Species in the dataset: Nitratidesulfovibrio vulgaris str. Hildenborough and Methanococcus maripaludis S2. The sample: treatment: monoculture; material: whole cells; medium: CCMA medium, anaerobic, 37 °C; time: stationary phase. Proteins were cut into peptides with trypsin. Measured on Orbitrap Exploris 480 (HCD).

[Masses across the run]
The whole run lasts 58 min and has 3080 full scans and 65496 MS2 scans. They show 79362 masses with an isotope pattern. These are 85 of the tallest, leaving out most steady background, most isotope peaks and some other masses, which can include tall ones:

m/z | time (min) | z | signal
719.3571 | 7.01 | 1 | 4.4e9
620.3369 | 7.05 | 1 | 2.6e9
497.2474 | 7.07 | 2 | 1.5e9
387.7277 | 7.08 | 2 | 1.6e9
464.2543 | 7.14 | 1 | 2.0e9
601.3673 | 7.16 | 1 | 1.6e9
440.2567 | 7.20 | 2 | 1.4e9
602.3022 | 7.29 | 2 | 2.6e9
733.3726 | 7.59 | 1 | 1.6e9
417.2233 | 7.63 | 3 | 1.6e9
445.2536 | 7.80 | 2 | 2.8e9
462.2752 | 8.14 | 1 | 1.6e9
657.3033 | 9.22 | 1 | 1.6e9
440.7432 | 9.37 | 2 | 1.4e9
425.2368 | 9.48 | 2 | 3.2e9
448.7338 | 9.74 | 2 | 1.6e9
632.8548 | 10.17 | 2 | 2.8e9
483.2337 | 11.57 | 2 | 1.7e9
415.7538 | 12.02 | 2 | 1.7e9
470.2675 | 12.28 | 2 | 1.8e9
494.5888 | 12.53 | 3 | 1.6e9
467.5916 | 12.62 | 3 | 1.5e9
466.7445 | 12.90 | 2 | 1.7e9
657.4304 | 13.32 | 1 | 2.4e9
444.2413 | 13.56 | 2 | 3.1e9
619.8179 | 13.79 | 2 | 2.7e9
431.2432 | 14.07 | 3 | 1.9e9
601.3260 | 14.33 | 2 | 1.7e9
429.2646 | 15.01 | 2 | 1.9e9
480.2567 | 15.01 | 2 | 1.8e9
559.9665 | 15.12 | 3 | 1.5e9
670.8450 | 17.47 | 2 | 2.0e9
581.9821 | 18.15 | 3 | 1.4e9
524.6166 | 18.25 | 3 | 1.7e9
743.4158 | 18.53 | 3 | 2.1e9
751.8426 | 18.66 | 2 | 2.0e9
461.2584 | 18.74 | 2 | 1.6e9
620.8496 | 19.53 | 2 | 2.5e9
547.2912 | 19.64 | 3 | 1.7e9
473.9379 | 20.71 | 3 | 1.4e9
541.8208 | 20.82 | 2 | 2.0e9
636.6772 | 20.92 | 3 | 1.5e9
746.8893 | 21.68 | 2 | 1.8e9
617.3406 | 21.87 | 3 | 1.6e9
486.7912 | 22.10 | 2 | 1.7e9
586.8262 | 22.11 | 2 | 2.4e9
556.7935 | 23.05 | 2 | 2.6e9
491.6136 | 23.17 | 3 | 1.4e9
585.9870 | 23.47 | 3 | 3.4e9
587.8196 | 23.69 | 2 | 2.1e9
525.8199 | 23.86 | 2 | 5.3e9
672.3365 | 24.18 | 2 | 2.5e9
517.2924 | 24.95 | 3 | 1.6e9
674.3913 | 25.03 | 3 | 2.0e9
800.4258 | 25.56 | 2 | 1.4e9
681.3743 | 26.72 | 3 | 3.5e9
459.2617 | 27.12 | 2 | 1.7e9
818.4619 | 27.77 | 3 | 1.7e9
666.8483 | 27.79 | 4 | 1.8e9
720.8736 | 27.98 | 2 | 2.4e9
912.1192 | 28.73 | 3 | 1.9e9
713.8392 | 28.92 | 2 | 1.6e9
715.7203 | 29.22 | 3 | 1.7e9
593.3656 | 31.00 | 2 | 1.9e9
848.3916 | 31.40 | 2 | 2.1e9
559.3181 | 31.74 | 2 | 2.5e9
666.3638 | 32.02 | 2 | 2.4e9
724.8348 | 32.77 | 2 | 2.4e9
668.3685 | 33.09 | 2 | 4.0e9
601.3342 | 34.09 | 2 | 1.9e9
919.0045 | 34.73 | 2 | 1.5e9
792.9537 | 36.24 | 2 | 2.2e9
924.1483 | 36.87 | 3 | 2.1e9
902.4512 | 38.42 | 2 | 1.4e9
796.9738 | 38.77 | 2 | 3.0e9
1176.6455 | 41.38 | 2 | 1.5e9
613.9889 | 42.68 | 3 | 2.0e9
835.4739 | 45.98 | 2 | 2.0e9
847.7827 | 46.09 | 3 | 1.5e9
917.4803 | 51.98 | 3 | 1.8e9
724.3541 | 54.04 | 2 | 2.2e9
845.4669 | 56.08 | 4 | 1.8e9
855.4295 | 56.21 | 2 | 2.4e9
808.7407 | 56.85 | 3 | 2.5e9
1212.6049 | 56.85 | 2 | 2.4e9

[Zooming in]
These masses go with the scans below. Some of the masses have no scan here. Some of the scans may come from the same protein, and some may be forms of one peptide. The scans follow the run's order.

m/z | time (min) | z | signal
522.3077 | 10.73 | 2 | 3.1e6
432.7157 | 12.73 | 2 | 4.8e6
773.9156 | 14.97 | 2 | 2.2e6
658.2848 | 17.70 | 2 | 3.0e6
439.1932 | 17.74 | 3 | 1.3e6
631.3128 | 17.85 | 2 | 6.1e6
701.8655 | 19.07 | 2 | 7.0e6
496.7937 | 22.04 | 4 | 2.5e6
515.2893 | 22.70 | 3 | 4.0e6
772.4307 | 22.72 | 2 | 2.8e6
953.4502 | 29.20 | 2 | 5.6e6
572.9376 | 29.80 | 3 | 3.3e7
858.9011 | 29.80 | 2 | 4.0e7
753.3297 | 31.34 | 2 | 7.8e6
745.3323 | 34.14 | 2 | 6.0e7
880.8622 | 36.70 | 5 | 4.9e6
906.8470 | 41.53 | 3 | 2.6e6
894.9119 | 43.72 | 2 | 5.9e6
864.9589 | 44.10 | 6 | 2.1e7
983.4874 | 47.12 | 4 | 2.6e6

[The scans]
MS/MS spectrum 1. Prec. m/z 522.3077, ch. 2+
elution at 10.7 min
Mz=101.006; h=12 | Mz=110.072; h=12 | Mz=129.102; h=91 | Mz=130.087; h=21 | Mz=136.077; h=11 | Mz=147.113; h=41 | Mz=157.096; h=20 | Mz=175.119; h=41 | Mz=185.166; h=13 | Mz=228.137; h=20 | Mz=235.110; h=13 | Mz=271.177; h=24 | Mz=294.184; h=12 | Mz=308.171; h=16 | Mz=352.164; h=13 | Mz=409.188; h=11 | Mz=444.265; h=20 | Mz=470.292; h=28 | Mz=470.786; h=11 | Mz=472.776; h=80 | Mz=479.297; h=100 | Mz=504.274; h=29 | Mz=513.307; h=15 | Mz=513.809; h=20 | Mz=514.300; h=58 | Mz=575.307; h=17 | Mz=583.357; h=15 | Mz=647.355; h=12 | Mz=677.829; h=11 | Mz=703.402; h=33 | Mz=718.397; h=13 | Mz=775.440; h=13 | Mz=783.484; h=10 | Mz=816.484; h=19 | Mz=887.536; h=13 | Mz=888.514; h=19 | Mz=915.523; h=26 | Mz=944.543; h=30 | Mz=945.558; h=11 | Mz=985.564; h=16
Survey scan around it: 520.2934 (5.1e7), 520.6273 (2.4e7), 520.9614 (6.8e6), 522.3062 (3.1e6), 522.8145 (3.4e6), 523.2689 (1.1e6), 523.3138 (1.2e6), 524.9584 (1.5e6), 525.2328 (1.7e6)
Assignment: VGALKEGIEK, probability 99%
Fragment assignments:
129.102: a2
472.776: y9^2
147.113: y1
703.402: y6
944.543: y9
130.087: y1-17
444.265: y8^2
228.137: b3
157.096: b2
816.484: y7
575.307: y5
513.307: precursor-18^2

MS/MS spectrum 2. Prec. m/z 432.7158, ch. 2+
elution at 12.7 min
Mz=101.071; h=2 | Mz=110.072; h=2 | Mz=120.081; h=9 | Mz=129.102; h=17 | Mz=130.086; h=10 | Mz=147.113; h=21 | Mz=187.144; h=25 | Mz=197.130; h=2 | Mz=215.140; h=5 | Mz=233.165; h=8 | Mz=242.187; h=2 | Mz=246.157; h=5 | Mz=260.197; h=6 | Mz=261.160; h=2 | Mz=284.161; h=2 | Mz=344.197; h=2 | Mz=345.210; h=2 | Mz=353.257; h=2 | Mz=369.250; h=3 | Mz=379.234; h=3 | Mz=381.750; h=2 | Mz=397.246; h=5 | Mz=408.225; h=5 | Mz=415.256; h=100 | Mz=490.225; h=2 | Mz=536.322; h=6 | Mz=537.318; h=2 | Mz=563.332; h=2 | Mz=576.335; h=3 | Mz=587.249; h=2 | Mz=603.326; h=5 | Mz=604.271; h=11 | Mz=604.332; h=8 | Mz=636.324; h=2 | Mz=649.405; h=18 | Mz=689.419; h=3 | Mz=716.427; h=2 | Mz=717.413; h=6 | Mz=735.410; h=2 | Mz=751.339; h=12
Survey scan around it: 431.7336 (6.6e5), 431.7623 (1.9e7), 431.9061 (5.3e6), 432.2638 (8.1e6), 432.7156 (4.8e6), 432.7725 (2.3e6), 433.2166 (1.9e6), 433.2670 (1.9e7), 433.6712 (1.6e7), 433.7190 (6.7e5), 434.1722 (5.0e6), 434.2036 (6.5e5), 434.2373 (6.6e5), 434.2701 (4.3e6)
Assignment: IFNEDAR, probability 65%
Fragment assignments:
751.339: y6
604.271: y5
120.081: Imm-F
233.165: a2
246.157: y2
587.249: y5-17
261.160: b2
490.225: y4

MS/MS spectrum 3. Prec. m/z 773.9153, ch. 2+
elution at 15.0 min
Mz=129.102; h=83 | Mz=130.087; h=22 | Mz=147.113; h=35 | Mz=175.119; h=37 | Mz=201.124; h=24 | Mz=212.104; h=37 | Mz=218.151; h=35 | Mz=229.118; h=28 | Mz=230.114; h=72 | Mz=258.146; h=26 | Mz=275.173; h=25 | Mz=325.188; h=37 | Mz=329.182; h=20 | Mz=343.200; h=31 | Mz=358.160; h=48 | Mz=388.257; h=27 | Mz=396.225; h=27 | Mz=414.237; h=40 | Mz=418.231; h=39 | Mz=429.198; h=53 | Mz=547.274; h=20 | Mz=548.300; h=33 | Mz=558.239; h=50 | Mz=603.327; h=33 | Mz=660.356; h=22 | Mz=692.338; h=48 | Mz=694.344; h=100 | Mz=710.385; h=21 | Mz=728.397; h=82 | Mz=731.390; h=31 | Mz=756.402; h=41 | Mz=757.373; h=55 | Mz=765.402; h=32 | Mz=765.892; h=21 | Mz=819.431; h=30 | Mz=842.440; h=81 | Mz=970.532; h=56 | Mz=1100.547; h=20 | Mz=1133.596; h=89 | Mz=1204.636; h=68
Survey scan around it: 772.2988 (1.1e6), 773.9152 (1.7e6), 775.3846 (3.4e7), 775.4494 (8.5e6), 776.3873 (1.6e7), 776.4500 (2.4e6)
Assignment: GATLAYKNPNELQK, probability 80% / GATLAYKNPNEIQK, probability 20%
Fragment assignments, assuming the first:
1133.596: y9
129.102: y1-18
728.397: y6
842.440: y7
230.114: b3
1204.636: y10
970.532: y8
414.237: b5
325.188: b4-18
212.104: b3-18
147.113: y1
765.402: precursor-17^2
343.200: b4
819.431: b8
396.225: b5-18
388.257: y3
258.146: y2-17
275.173: y2
130.087: y1-17
710.385: y6-18

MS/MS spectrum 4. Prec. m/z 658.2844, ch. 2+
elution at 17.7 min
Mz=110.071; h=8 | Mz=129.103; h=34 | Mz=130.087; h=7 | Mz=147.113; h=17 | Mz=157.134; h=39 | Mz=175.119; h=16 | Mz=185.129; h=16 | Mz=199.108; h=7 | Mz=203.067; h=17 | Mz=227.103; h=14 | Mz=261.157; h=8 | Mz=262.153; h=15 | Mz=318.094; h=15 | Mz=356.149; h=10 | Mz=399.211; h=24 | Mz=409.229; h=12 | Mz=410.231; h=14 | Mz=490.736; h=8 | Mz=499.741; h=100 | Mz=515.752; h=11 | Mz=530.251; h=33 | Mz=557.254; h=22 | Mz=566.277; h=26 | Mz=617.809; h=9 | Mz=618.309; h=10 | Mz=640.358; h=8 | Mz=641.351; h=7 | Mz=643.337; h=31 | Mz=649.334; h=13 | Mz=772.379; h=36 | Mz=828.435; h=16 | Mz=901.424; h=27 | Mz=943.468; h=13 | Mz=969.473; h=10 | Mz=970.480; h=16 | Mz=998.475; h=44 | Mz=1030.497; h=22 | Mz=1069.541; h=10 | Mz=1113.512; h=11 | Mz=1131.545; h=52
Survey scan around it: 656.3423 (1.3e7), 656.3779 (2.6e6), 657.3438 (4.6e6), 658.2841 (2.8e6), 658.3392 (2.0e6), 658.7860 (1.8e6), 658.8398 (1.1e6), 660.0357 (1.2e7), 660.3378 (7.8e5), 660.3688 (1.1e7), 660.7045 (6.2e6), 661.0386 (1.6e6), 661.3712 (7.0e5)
Assignment: SDDPEELMHSR, probability 99%
Fragment assignments:
499.741: y8^2
998.475: y8
772.379: y6
530.251: y4
643.337: y5
901.424: y7
399.211: y3
557.254: y9^2
203.067: b2
175.119: y1
262.153: y2
318.094: b3
227.103: int PE
1113.512: y9
356.149: int PEE
490.736: y8-18^2
110.071: Imm-H
199.108: int PE-28

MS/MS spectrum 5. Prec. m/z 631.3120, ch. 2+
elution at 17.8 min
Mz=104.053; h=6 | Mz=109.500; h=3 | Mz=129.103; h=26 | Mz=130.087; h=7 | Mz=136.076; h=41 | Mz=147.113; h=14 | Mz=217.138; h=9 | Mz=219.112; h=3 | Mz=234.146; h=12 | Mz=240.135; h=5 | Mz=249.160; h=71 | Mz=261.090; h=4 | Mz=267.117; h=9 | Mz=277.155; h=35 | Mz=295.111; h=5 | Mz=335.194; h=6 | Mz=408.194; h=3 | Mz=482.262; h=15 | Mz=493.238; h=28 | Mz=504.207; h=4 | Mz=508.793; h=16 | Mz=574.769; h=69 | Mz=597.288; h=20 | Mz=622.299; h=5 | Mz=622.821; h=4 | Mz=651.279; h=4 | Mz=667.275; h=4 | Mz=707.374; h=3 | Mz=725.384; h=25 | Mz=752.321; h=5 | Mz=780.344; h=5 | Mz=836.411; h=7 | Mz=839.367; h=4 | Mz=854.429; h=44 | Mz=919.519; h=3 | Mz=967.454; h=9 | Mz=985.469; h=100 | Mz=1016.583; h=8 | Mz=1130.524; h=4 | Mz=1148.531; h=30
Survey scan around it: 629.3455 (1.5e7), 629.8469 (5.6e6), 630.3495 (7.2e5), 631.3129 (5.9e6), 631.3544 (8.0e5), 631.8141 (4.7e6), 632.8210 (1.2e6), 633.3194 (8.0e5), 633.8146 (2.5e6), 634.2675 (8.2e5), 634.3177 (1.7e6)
Assignment: IYMEKDFTSK, probability 99%
Fragment assignments:
985.469: y8
249.160: a2
574.769: y9^2
854.429: y7
136.076: Imm-Y
277.155: b2
1148.531: y9
493.238: y8^2
129.103: y1-18
725.384: y6
597.288: y5
482.262: y4
147.113: y1
234.146: y2
267.117: int YM-28
967.454: y8-18
130.087: y1-17
836.411: y7-18
104.053: Imm-M
335.194: y3
295.111: int YM
1130.524: y9-18
261.090: int ME
408.194: b3
707.374: y6-18

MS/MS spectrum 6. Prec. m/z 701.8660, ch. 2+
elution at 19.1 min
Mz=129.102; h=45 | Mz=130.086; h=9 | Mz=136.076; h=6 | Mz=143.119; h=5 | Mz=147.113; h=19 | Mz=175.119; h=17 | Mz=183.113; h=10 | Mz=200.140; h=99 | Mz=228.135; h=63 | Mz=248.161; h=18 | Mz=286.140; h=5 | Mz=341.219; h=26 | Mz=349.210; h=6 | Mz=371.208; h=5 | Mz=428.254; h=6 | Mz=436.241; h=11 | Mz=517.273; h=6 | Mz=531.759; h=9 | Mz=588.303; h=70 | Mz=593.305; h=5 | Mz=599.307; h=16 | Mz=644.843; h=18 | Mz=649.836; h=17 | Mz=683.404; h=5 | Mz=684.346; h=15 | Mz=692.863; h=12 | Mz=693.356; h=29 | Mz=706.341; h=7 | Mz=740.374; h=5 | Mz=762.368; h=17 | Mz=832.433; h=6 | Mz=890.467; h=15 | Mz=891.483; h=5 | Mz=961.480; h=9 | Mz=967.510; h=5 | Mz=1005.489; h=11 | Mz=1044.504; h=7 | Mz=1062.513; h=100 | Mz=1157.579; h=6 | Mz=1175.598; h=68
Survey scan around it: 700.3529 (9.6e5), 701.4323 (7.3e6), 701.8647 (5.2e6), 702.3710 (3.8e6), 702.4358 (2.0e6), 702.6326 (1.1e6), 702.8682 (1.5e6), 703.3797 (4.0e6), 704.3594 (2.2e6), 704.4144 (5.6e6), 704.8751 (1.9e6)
Assignment: NLLGDKYYSTTK, probability 99%
Fragment assignments:
1062.513: y9
200.140: a2
588.303: y10^2
1175.598: y10
228.135: b2
129.102: y1-18
693.356: precursor-17^2
341.219: b3
147.113: y1
644.843: y11^2
248.161: y2
762.368: y6
599.307: y5
890.467: y7
692.863: precursor-18^2
436.241: y4
1005.489: y8
531.759: y9^2
130.086: y1-17
1044.504: y9-18
136.076: Imm-Y
1157.579: y10-18
349.210: y3
286.140: int LGD

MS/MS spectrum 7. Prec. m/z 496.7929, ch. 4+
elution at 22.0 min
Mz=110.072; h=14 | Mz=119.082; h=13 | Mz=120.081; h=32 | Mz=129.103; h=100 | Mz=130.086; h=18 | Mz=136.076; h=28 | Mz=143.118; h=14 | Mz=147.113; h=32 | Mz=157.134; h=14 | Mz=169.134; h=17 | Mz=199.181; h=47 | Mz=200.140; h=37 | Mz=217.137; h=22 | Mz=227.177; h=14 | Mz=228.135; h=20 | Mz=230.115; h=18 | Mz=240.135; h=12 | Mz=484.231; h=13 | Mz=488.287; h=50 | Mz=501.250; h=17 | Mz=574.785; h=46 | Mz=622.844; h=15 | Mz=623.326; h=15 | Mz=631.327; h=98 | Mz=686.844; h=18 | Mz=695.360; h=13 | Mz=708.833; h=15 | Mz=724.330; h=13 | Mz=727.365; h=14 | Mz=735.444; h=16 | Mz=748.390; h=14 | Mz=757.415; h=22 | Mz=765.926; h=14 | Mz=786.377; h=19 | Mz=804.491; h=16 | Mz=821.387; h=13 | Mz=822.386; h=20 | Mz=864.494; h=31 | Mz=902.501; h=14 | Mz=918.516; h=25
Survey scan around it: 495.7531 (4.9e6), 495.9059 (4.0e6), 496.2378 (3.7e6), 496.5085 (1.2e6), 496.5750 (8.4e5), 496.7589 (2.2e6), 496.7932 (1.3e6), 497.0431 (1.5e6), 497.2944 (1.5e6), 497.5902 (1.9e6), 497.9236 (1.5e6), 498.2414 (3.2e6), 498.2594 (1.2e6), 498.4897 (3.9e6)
Assignment: LLNIQKENLNSSEIIKK, probability 90%
Fragment assignments:
129.103: y1-18
199.181: a2
147.113: y1
918.516: y8
757.415: y13-17^2
130.086: y1-17
804.491: y7
765.926: y13^2
227.177: b2

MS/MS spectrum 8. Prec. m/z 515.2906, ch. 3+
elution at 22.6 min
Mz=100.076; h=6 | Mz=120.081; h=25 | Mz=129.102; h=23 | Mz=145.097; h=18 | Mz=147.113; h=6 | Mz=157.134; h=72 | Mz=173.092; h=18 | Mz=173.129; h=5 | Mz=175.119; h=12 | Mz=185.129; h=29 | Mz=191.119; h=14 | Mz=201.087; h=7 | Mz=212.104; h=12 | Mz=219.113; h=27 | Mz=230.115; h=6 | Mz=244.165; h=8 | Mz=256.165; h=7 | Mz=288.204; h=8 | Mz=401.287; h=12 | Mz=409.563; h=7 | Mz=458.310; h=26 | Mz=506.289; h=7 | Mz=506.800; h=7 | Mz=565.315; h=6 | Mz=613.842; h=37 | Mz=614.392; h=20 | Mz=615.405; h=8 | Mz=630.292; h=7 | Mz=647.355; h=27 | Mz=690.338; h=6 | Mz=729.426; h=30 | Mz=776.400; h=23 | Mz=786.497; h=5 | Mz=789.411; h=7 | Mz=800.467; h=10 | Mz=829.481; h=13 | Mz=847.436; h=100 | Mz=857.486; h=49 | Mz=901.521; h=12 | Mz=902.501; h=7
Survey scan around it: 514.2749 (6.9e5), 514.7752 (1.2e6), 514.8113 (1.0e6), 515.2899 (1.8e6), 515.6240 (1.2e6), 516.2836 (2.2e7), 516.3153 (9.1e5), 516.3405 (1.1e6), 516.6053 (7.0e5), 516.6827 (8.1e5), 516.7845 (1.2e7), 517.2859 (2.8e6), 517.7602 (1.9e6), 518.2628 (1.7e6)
Assignment: FAVPSNVTEIKNPK, probability 90%
Fragment assignments:
613.842: y11^2
219.113: b2
120.081: Imm-F
129.102: y1-18
191.119: a2
829.481: y7
244.165: y2
409.563: y11^3
565.315: y10^2
147.113: y1

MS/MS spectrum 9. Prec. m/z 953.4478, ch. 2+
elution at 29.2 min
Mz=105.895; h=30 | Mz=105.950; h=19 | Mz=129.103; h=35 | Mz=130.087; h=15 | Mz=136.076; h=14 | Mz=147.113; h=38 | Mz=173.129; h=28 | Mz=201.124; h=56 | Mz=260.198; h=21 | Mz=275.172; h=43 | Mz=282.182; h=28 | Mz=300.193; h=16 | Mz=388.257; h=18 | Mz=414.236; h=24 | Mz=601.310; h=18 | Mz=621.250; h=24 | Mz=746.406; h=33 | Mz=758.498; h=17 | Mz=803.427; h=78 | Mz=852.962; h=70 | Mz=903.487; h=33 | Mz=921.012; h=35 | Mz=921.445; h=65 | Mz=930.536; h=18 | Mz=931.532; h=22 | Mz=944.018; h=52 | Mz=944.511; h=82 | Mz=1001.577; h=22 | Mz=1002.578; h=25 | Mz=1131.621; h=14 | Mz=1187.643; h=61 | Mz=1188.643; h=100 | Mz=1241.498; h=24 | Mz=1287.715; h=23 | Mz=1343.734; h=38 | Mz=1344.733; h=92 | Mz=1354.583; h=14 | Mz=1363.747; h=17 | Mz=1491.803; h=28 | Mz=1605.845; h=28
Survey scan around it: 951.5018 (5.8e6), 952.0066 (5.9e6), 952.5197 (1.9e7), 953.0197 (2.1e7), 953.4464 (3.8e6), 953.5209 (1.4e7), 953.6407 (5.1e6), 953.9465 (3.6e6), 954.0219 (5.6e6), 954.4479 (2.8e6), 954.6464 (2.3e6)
Assignment: M[Oxidation]LRNMDDSFDIYEIK, probability 50% / MLRNM[Oxidation]DDSFDIYEIK, probability 35%
Fragment assignments, assuming the first:
921.445: precursor-64^2
147.113: y1
129.103: y1-18
621.250: b10^2
1241.498: b10
260.198: y2
130.087: y1-17
136.076: Imm-Y
1354.583: b11
Looks chimeric with: VTVNFGVGEAGDRLTIGAK (2+), giving b2 201.124, y3 275.172, b3 300.193, y4 388.257, b4 414.236, y9 930.536, y10 1001.577, y12 1187.643, y14 1343.734

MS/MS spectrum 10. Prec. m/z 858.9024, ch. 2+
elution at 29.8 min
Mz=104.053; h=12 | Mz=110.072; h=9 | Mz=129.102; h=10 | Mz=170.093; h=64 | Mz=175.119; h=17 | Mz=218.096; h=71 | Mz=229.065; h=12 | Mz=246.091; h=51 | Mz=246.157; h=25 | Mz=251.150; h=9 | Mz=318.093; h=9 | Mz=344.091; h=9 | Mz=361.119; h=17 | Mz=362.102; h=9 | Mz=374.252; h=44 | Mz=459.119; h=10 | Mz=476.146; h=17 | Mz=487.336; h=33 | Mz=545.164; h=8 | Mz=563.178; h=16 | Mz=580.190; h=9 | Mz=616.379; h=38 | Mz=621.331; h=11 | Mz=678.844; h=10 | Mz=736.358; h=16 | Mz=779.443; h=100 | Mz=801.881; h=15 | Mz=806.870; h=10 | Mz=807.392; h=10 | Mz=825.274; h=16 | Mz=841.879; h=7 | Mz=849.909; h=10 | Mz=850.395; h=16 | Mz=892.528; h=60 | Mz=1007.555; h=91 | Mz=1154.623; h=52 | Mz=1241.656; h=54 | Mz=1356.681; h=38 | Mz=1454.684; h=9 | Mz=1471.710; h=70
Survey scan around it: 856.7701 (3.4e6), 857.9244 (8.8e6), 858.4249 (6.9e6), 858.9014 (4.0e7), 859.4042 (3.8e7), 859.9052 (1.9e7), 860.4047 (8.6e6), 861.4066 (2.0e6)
Assignment: NMDDSFDIYEIKAR, probability 99%
Fragment assignments:
779.443: y6
1007.555: y8
218.096: a2
1471.710: y12
892.528: y7
1241.656: y10
1154.623: y9
246.091: b2
374.252: y3
616.379: y5
1356.681: y11
487.336: y4
246.157: y2
361.119: b3
476.146: b4
175.119: y1
850.395: precursor-17^2
736.358: y12^2
825.274: b7
563.178: b5
801.881: y13^2
229.065: b2-17
104.053: Imm-M
621.331: y10^2
459.119: b4-17
678.844: y11^2
344.091: b3-17
362.102: int MDD
1454.684: y12-17
318.093: int DDS
545.164: b5-18

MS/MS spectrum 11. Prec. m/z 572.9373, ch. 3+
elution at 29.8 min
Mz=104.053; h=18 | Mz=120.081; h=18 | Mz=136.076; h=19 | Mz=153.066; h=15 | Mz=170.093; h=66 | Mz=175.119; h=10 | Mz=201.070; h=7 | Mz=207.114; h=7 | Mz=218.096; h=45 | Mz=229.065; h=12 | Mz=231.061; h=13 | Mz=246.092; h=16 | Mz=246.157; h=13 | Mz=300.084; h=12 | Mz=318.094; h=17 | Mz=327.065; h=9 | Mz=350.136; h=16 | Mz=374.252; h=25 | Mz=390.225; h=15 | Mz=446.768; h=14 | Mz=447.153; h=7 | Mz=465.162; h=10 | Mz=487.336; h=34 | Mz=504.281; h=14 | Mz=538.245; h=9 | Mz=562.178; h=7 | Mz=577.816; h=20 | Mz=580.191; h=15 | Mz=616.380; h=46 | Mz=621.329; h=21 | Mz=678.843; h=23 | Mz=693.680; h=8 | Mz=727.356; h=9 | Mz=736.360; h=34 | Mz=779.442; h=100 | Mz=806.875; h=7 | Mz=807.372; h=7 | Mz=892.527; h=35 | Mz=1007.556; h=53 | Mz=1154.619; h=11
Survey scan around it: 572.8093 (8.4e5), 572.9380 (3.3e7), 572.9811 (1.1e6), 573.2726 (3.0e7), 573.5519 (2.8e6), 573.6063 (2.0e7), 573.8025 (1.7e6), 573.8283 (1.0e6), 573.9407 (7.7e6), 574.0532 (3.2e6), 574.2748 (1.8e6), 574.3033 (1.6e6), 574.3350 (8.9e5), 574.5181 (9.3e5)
The same neutral mass as scan 10, in a different charge state and at about the same time. Shared peaks include that scan's y5, y6, y7, y8, y9, y10^2, y11^2 and y12^2.
Assignment: NMDDSFDIYEIKAR, probability 99%
Fragment assignments:
779.442: y6
1007.556: y8
616.380: y5
218.096: a2
892.527: y7
736.360: y12^2
487.336: y4
374.252: y3
678.843: y11^2
621.329: y10^2
577.816: y9^2
136.076: Imm-Y
120.081: Imm-F
104.053: Imm-M
318.094: int DDS
350.136: int DSF
246.092: b2
390.225: y6^2
504.281: y8^2
446.768: y7^2
231.061: int DD
246.157: y2
229.065: b2-17
300.084: int DDS-18
1154.619: y9
175.119: y1
465.162: int DDSF
727.356: y12-18^2

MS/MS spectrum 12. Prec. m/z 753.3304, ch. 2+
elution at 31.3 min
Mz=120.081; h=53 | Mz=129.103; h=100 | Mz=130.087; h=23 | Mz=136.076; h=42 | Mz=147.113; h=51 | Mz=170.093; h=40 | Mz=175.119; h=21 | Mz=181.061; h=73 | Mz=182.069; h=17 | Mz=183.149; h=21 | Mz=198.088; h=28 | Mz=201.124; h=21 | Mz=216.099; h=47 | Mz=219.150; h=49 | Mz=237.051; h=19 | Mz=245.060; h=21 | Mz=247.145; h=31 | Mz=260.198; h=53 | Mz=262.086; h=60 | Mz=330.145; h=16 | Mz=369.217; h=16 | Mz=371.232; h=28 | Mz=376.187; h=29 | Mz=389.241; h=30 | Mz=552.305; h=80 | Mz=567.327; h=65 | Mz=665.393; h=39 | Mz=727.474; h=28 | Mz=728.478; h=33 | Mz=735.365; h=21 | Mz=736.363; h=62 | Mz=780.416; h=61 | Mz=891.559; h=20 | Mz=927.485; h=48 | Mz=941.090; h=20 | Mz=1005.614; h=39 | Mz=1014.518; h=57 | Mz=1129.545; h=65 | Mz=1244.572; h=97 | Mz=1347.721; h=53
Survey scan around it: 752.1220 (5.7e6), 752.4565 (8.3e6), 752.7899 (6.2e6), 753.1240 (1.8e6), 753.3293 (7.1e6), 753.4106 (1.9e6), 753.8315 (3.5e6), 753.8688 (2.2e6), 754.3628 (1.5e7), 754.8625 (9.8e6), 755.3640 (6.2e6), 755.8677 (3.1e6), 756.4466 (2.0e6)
Assignment: NM[Oxidation]DDSFDIYEIK, probability 99%
Fragment assignments:
129.103: y1-18
1244.572: y10
552.305: y4
1129.545: y9
780.416: y6
262.086: b2
1014.518: y8
260.198: y2
120.081: Imm-F
147.113: y1
927.485: y7
136.076: Imm-Y
665.393: y5
389.241: y3
376.187: int FDI
371.232: y3-18
198.088: b2-64
130.087: y1-17
245.060: b2-17

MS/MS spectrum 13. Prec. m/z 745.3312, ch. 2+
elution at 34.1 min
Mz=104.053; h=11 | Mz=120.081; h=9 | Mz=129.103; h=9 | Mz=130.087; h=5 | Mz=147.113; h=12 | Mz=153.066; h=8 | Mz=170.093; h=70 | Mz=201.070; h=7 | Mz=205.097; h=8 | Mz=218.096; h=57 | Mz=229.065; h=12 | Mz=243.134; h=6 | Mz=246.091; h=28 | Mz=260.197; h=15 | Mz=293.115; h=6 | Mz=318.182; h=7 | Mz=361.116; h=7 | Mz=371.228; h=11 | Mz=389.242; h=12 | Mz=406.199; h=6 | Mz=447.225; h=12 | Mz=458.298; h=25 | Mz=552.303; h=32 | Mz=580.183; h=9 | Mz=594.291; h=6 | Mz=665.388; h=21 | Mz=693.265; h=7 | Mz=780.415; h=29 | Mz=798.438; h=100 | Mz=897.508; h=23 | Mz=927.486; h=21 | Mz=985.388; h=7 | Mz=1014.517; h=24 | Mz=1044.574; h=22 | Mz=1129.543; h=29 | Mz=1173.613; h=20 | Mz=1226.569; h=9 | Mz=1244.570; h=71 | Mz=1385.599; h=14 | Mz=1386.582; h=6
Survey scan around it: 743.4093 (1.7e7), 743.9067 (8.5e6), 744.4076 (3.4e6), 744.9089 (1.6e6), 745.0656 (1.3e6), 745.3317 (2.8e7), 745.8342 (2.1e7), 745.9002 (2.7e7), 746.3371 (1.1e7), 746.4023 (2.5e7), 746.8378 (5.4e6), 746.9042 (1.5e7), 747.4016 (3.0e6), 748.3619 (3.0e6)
Relative to scan 12, the neutral mass is about 16.00 Da lighter. Shared peaks include scan 12's y3, y4, y5, y6, y7, y8, y9 and y10. Shifted by that mass: that scan's b2 to 246.091.
Assignment: NMDDSFDIYEIK, probability 99%
Fragment assignments:
1244.570: y10
218.096: a2
552.303: y4
1129.543: y9
780.415: y6
246.091: b2
1014.517: y8
927.486: y7
665.388: y5
260.197: y2
147.113: y1
389.242: y3
229.065: b2-17
104.053: Imm-M
371.228: y3-18
1226.569: y10-18
120.081: Imm-F
129.103: y1-18
361.116: b3
406.199: int IYE
293.115: int YE
243.134: int EI
130.087: y1-17
Looks chimeric with: FGIEFVPNEPITK (2+), giving b2 205.097, b3 318.182, b4 447.225, y4 458.298, b5 594.291, y7 798.438, y8 897.508, y9 1044.574, y10 1173.613

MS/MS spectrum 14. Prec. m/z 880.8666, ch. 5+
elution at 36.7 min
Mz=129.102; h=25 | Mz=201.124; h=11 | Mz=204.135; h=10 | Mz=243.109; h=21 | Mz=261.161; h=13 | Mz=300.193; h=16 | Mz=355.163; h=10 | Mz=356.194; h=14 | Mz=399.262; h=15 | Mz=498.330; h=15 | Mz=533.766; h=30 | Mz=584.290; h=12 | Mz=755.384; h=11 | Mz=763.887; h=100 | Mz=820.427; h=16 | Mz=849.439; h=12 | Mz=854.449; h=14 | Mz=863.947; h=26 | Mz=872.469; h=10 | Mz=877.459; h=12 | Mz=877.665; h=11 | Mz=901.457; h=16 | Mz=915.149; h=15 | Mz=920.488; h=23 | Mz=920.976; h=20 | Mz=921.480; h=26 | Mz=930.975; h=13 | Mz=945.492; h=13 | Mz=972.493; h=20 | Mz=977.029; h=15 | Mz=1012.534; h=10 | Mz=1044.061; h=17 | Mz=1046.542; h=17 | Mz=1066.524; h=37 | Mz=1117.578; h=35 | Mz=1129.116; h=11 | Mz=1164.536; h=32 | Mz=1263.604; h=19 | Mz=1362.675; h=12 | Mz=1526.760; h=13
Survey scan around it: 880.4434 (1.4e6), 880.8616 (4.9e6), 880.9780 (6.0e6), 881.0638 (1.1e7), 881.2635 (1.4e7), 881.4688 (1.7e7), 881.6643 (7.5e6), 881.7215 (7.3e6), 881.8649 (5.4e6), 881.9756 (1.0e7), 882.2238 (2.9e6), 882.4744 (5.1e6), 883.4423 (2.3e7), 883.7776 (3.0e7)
Assignment: unassigned

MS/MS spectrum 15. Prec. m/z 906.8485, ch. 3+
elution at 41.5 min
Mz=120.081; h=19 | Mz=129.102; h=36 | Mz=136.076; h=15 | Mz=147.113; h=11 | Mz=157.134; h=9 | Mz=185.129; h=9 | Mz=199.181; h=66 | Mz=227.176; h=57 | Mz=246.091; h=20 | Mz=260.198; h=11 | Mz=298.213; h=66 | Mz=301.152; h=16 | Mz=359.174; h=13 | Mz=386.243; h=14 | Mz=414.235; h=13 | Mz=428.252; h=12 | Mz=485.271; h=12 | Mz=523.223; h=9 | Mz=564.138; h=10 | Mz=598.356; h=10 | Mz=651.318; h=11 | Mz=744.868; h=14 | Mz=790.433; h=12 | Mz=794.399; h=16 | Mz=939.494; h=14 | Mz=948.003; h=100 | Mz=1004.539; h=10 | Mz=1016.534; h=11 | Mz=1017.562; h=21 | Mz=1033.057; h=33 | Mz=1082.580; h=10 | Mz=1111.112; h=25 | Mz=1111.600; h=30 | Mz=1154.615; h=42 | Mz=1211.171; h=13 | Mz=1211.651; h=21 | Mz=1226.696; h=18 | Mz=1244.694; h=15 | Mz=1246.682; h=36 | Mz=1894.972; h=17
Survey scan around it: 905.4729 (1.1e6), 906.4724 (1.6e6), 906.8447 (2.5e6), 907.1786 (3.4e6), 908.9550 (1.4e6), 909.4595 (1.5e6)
Assignment: LIALSGVGIPFYDKNLNLNSSEIIK, probability 99%
Fragment assignments:
948.003: y16^2
199.181: a2
298.213: b3
227.176: b2
1154.615: y21^2
1246.682: y23^2
129.102: y1-18
1033.057: y18^2
1111.112: y20^2
1017.562: y9
120.081: Imm-F
301.152: int SGVG
1244.694: y11
136.076: Imm-Y
939.494: y16-17^2
1211.171: y22^2
790.433: y7
147.113: y1
260.198: y2
651.318: int PFYDK
1082.580: y19^2
1004.539: y17^2
185.129: int IA
523.223: int PFYD
157.134: int IA-28

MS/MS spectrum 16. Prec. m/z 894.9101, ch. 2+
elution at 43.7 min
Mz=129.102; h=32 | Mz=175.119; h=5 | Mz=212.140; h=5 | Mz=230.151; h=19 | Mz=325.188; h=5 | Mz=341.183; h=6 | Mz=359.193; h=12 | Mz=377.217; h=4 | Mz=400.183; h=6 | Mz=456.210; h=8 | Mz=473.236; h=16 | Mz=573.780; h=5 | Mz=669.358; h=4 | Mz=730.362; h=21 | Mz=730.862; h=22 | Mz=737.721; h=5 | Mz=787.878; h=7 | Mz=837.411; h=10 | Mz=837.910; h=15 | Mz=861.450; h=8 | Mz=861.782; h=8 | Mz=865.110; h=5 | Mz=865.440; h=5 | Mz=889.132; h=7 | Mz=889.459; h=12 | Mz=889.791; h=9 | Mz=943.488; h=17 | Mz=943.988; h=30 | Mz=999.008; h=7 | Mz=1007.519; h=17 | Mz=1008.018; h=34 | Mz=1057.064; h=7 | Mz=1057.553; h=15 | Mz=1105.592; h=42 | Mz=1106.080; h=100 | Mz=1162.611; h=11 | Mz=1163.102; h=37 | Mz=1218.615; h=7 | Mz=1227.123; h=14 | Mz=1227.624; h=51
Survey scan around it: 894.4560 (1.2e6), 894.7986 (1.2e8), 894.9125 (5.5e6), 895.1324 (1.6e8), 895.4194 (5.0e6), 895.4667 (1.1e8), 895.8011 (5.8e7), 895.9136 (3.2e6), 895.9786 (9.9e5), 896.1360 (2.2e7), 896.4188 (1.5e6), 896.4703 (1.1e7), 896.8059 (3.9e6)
Assignment: none found

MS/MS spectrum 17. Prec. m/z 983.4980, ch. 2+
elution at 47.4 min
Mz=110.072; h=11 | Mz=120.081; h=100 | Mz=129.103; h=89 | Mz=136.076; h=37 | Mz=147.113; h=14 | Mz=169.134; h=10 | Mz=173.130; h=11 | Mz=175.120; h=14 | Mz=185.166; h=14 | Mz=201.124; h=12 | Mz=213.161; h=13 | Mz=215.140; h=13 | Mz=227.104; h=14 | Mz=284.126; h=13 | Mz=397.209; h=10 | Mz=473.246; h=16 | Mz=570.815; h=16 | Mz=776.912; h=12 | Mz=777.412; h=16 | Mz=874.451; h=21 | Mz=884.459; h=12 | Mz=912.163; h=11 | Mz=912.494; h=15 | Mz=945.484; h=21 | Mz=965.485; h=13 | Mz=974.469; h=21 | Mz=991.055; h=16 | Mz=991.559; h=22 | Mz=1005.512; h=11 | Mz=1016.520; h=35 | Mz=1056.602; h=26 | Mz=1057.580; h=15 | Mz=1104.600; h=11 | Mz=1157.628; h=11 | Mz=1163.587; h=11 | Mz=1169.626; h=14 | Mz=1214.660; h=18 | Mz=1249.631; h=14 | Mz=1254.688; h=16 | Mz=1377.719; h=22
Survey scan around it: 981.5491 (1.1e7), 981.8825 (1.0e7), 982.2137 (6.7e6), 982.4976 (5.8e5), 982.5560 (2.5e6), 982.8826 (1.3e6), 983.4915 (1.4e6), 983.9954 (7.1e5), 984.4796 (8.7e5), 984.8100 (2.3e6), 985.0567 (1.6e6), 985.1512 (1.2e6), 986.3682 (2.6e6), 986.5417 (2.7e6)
Assignment: no peptide assigned
Some peaks fit a peptide that may have been co-isolated: AGLKEGNFGAAFGNVDENMLEGFALYGTPEEVVEKVK (4+), giving y1 147.113, b10 945.484, b11 1016.520, b12 1163.587, y11 1214.660, y12 1377.719

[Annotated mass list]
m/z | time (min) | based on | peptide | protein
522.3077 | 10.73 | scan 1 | VGALKEGIEK | MnmC-like methyltransferase domain-containing protein (Q6LZC6)
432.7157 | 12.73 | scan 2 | IFNEDAR (uncertain) | MnmC-like methyltransferase domain-containing protein (Q6LZC6), if the peptide is right
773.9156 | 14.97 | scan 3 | GATLAYKNPNELQK (I or L uncertain) | MnmC-like methyltransferase domain-containing protein (Q6LZC6)
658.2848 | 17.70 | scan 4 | SDDPEELMHSR | MnmC-like methyltransferase domain-containing protein (Q6LZC6)
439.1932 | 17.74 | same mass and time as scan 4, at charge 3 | SDDPEELMHSR | MnmC-like methyltransferase domain-containing protein (Q6LZC6)
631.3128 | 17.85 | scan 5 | IYMEKDFTSK | MnmC-like methyltransferase domain-containing protein (Q6LZC6)
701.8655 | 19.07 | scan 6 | NLLGDKYYSTTK | MnmC-like methyltransferase domain-containing protein (Q6LZC6)
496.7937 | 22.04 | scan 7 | LLNIQKENLNSSEIIKK | MnmC-like methyltransferase domain-containing protein (Q6LZC6)
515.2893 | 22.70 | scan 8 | FAVPSNVTEIKNPK | MnmC-like methyltransferase domain-containing protein (Q6LZC6)
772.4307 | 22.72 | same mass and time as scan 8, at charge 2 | FAVPSNVTEIKNPK | MnmC-like methyltransferase domain-containing protein (Q6LZC6)
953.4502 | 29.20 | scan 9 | M[Oxidation]LRNMDDSFDIYEIK (site uncertain) | eno
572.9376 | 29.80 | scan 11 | NMDDSFDIYEIKAR | eno
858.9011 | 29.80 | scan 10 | NMDDSFDIYEIKAR | eno
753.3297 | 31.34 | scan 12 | NM[Oxidation]DDSFDIYEIK | eno
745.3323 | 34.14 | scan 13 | NMDDSFDIYEIK | eno
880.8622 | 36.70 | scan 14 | unlabelled | -
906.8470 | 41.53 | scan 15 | LIALSGVGIPFYDKNLNLNSSEIIK | MnmC-like methyltransferase domain-containing protein (Q6LZC6)
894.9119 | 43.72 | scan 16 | unlabelled | -
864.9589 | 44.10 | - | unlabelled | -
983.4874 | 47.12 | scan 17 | unlabelled | -

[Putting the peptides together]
- Scans 1, 3, 4, 5, 6, 7, 8 and 15: 8 peptides of MnmC-like methyltransferase domain-containing protein (MMP0703, Q6LZC6). These scans cover residues 13-22, 49-83, 234-247, 260-284, 295-306 and 316-332 of its 340 residues. Scan 2 may belong here too.
- Scans 9, 10, 11, 12 and 13: 3 peptides of Enolase (eno, A0A7J9NUW8). These scans cover residues 1-17 of its 430 residues.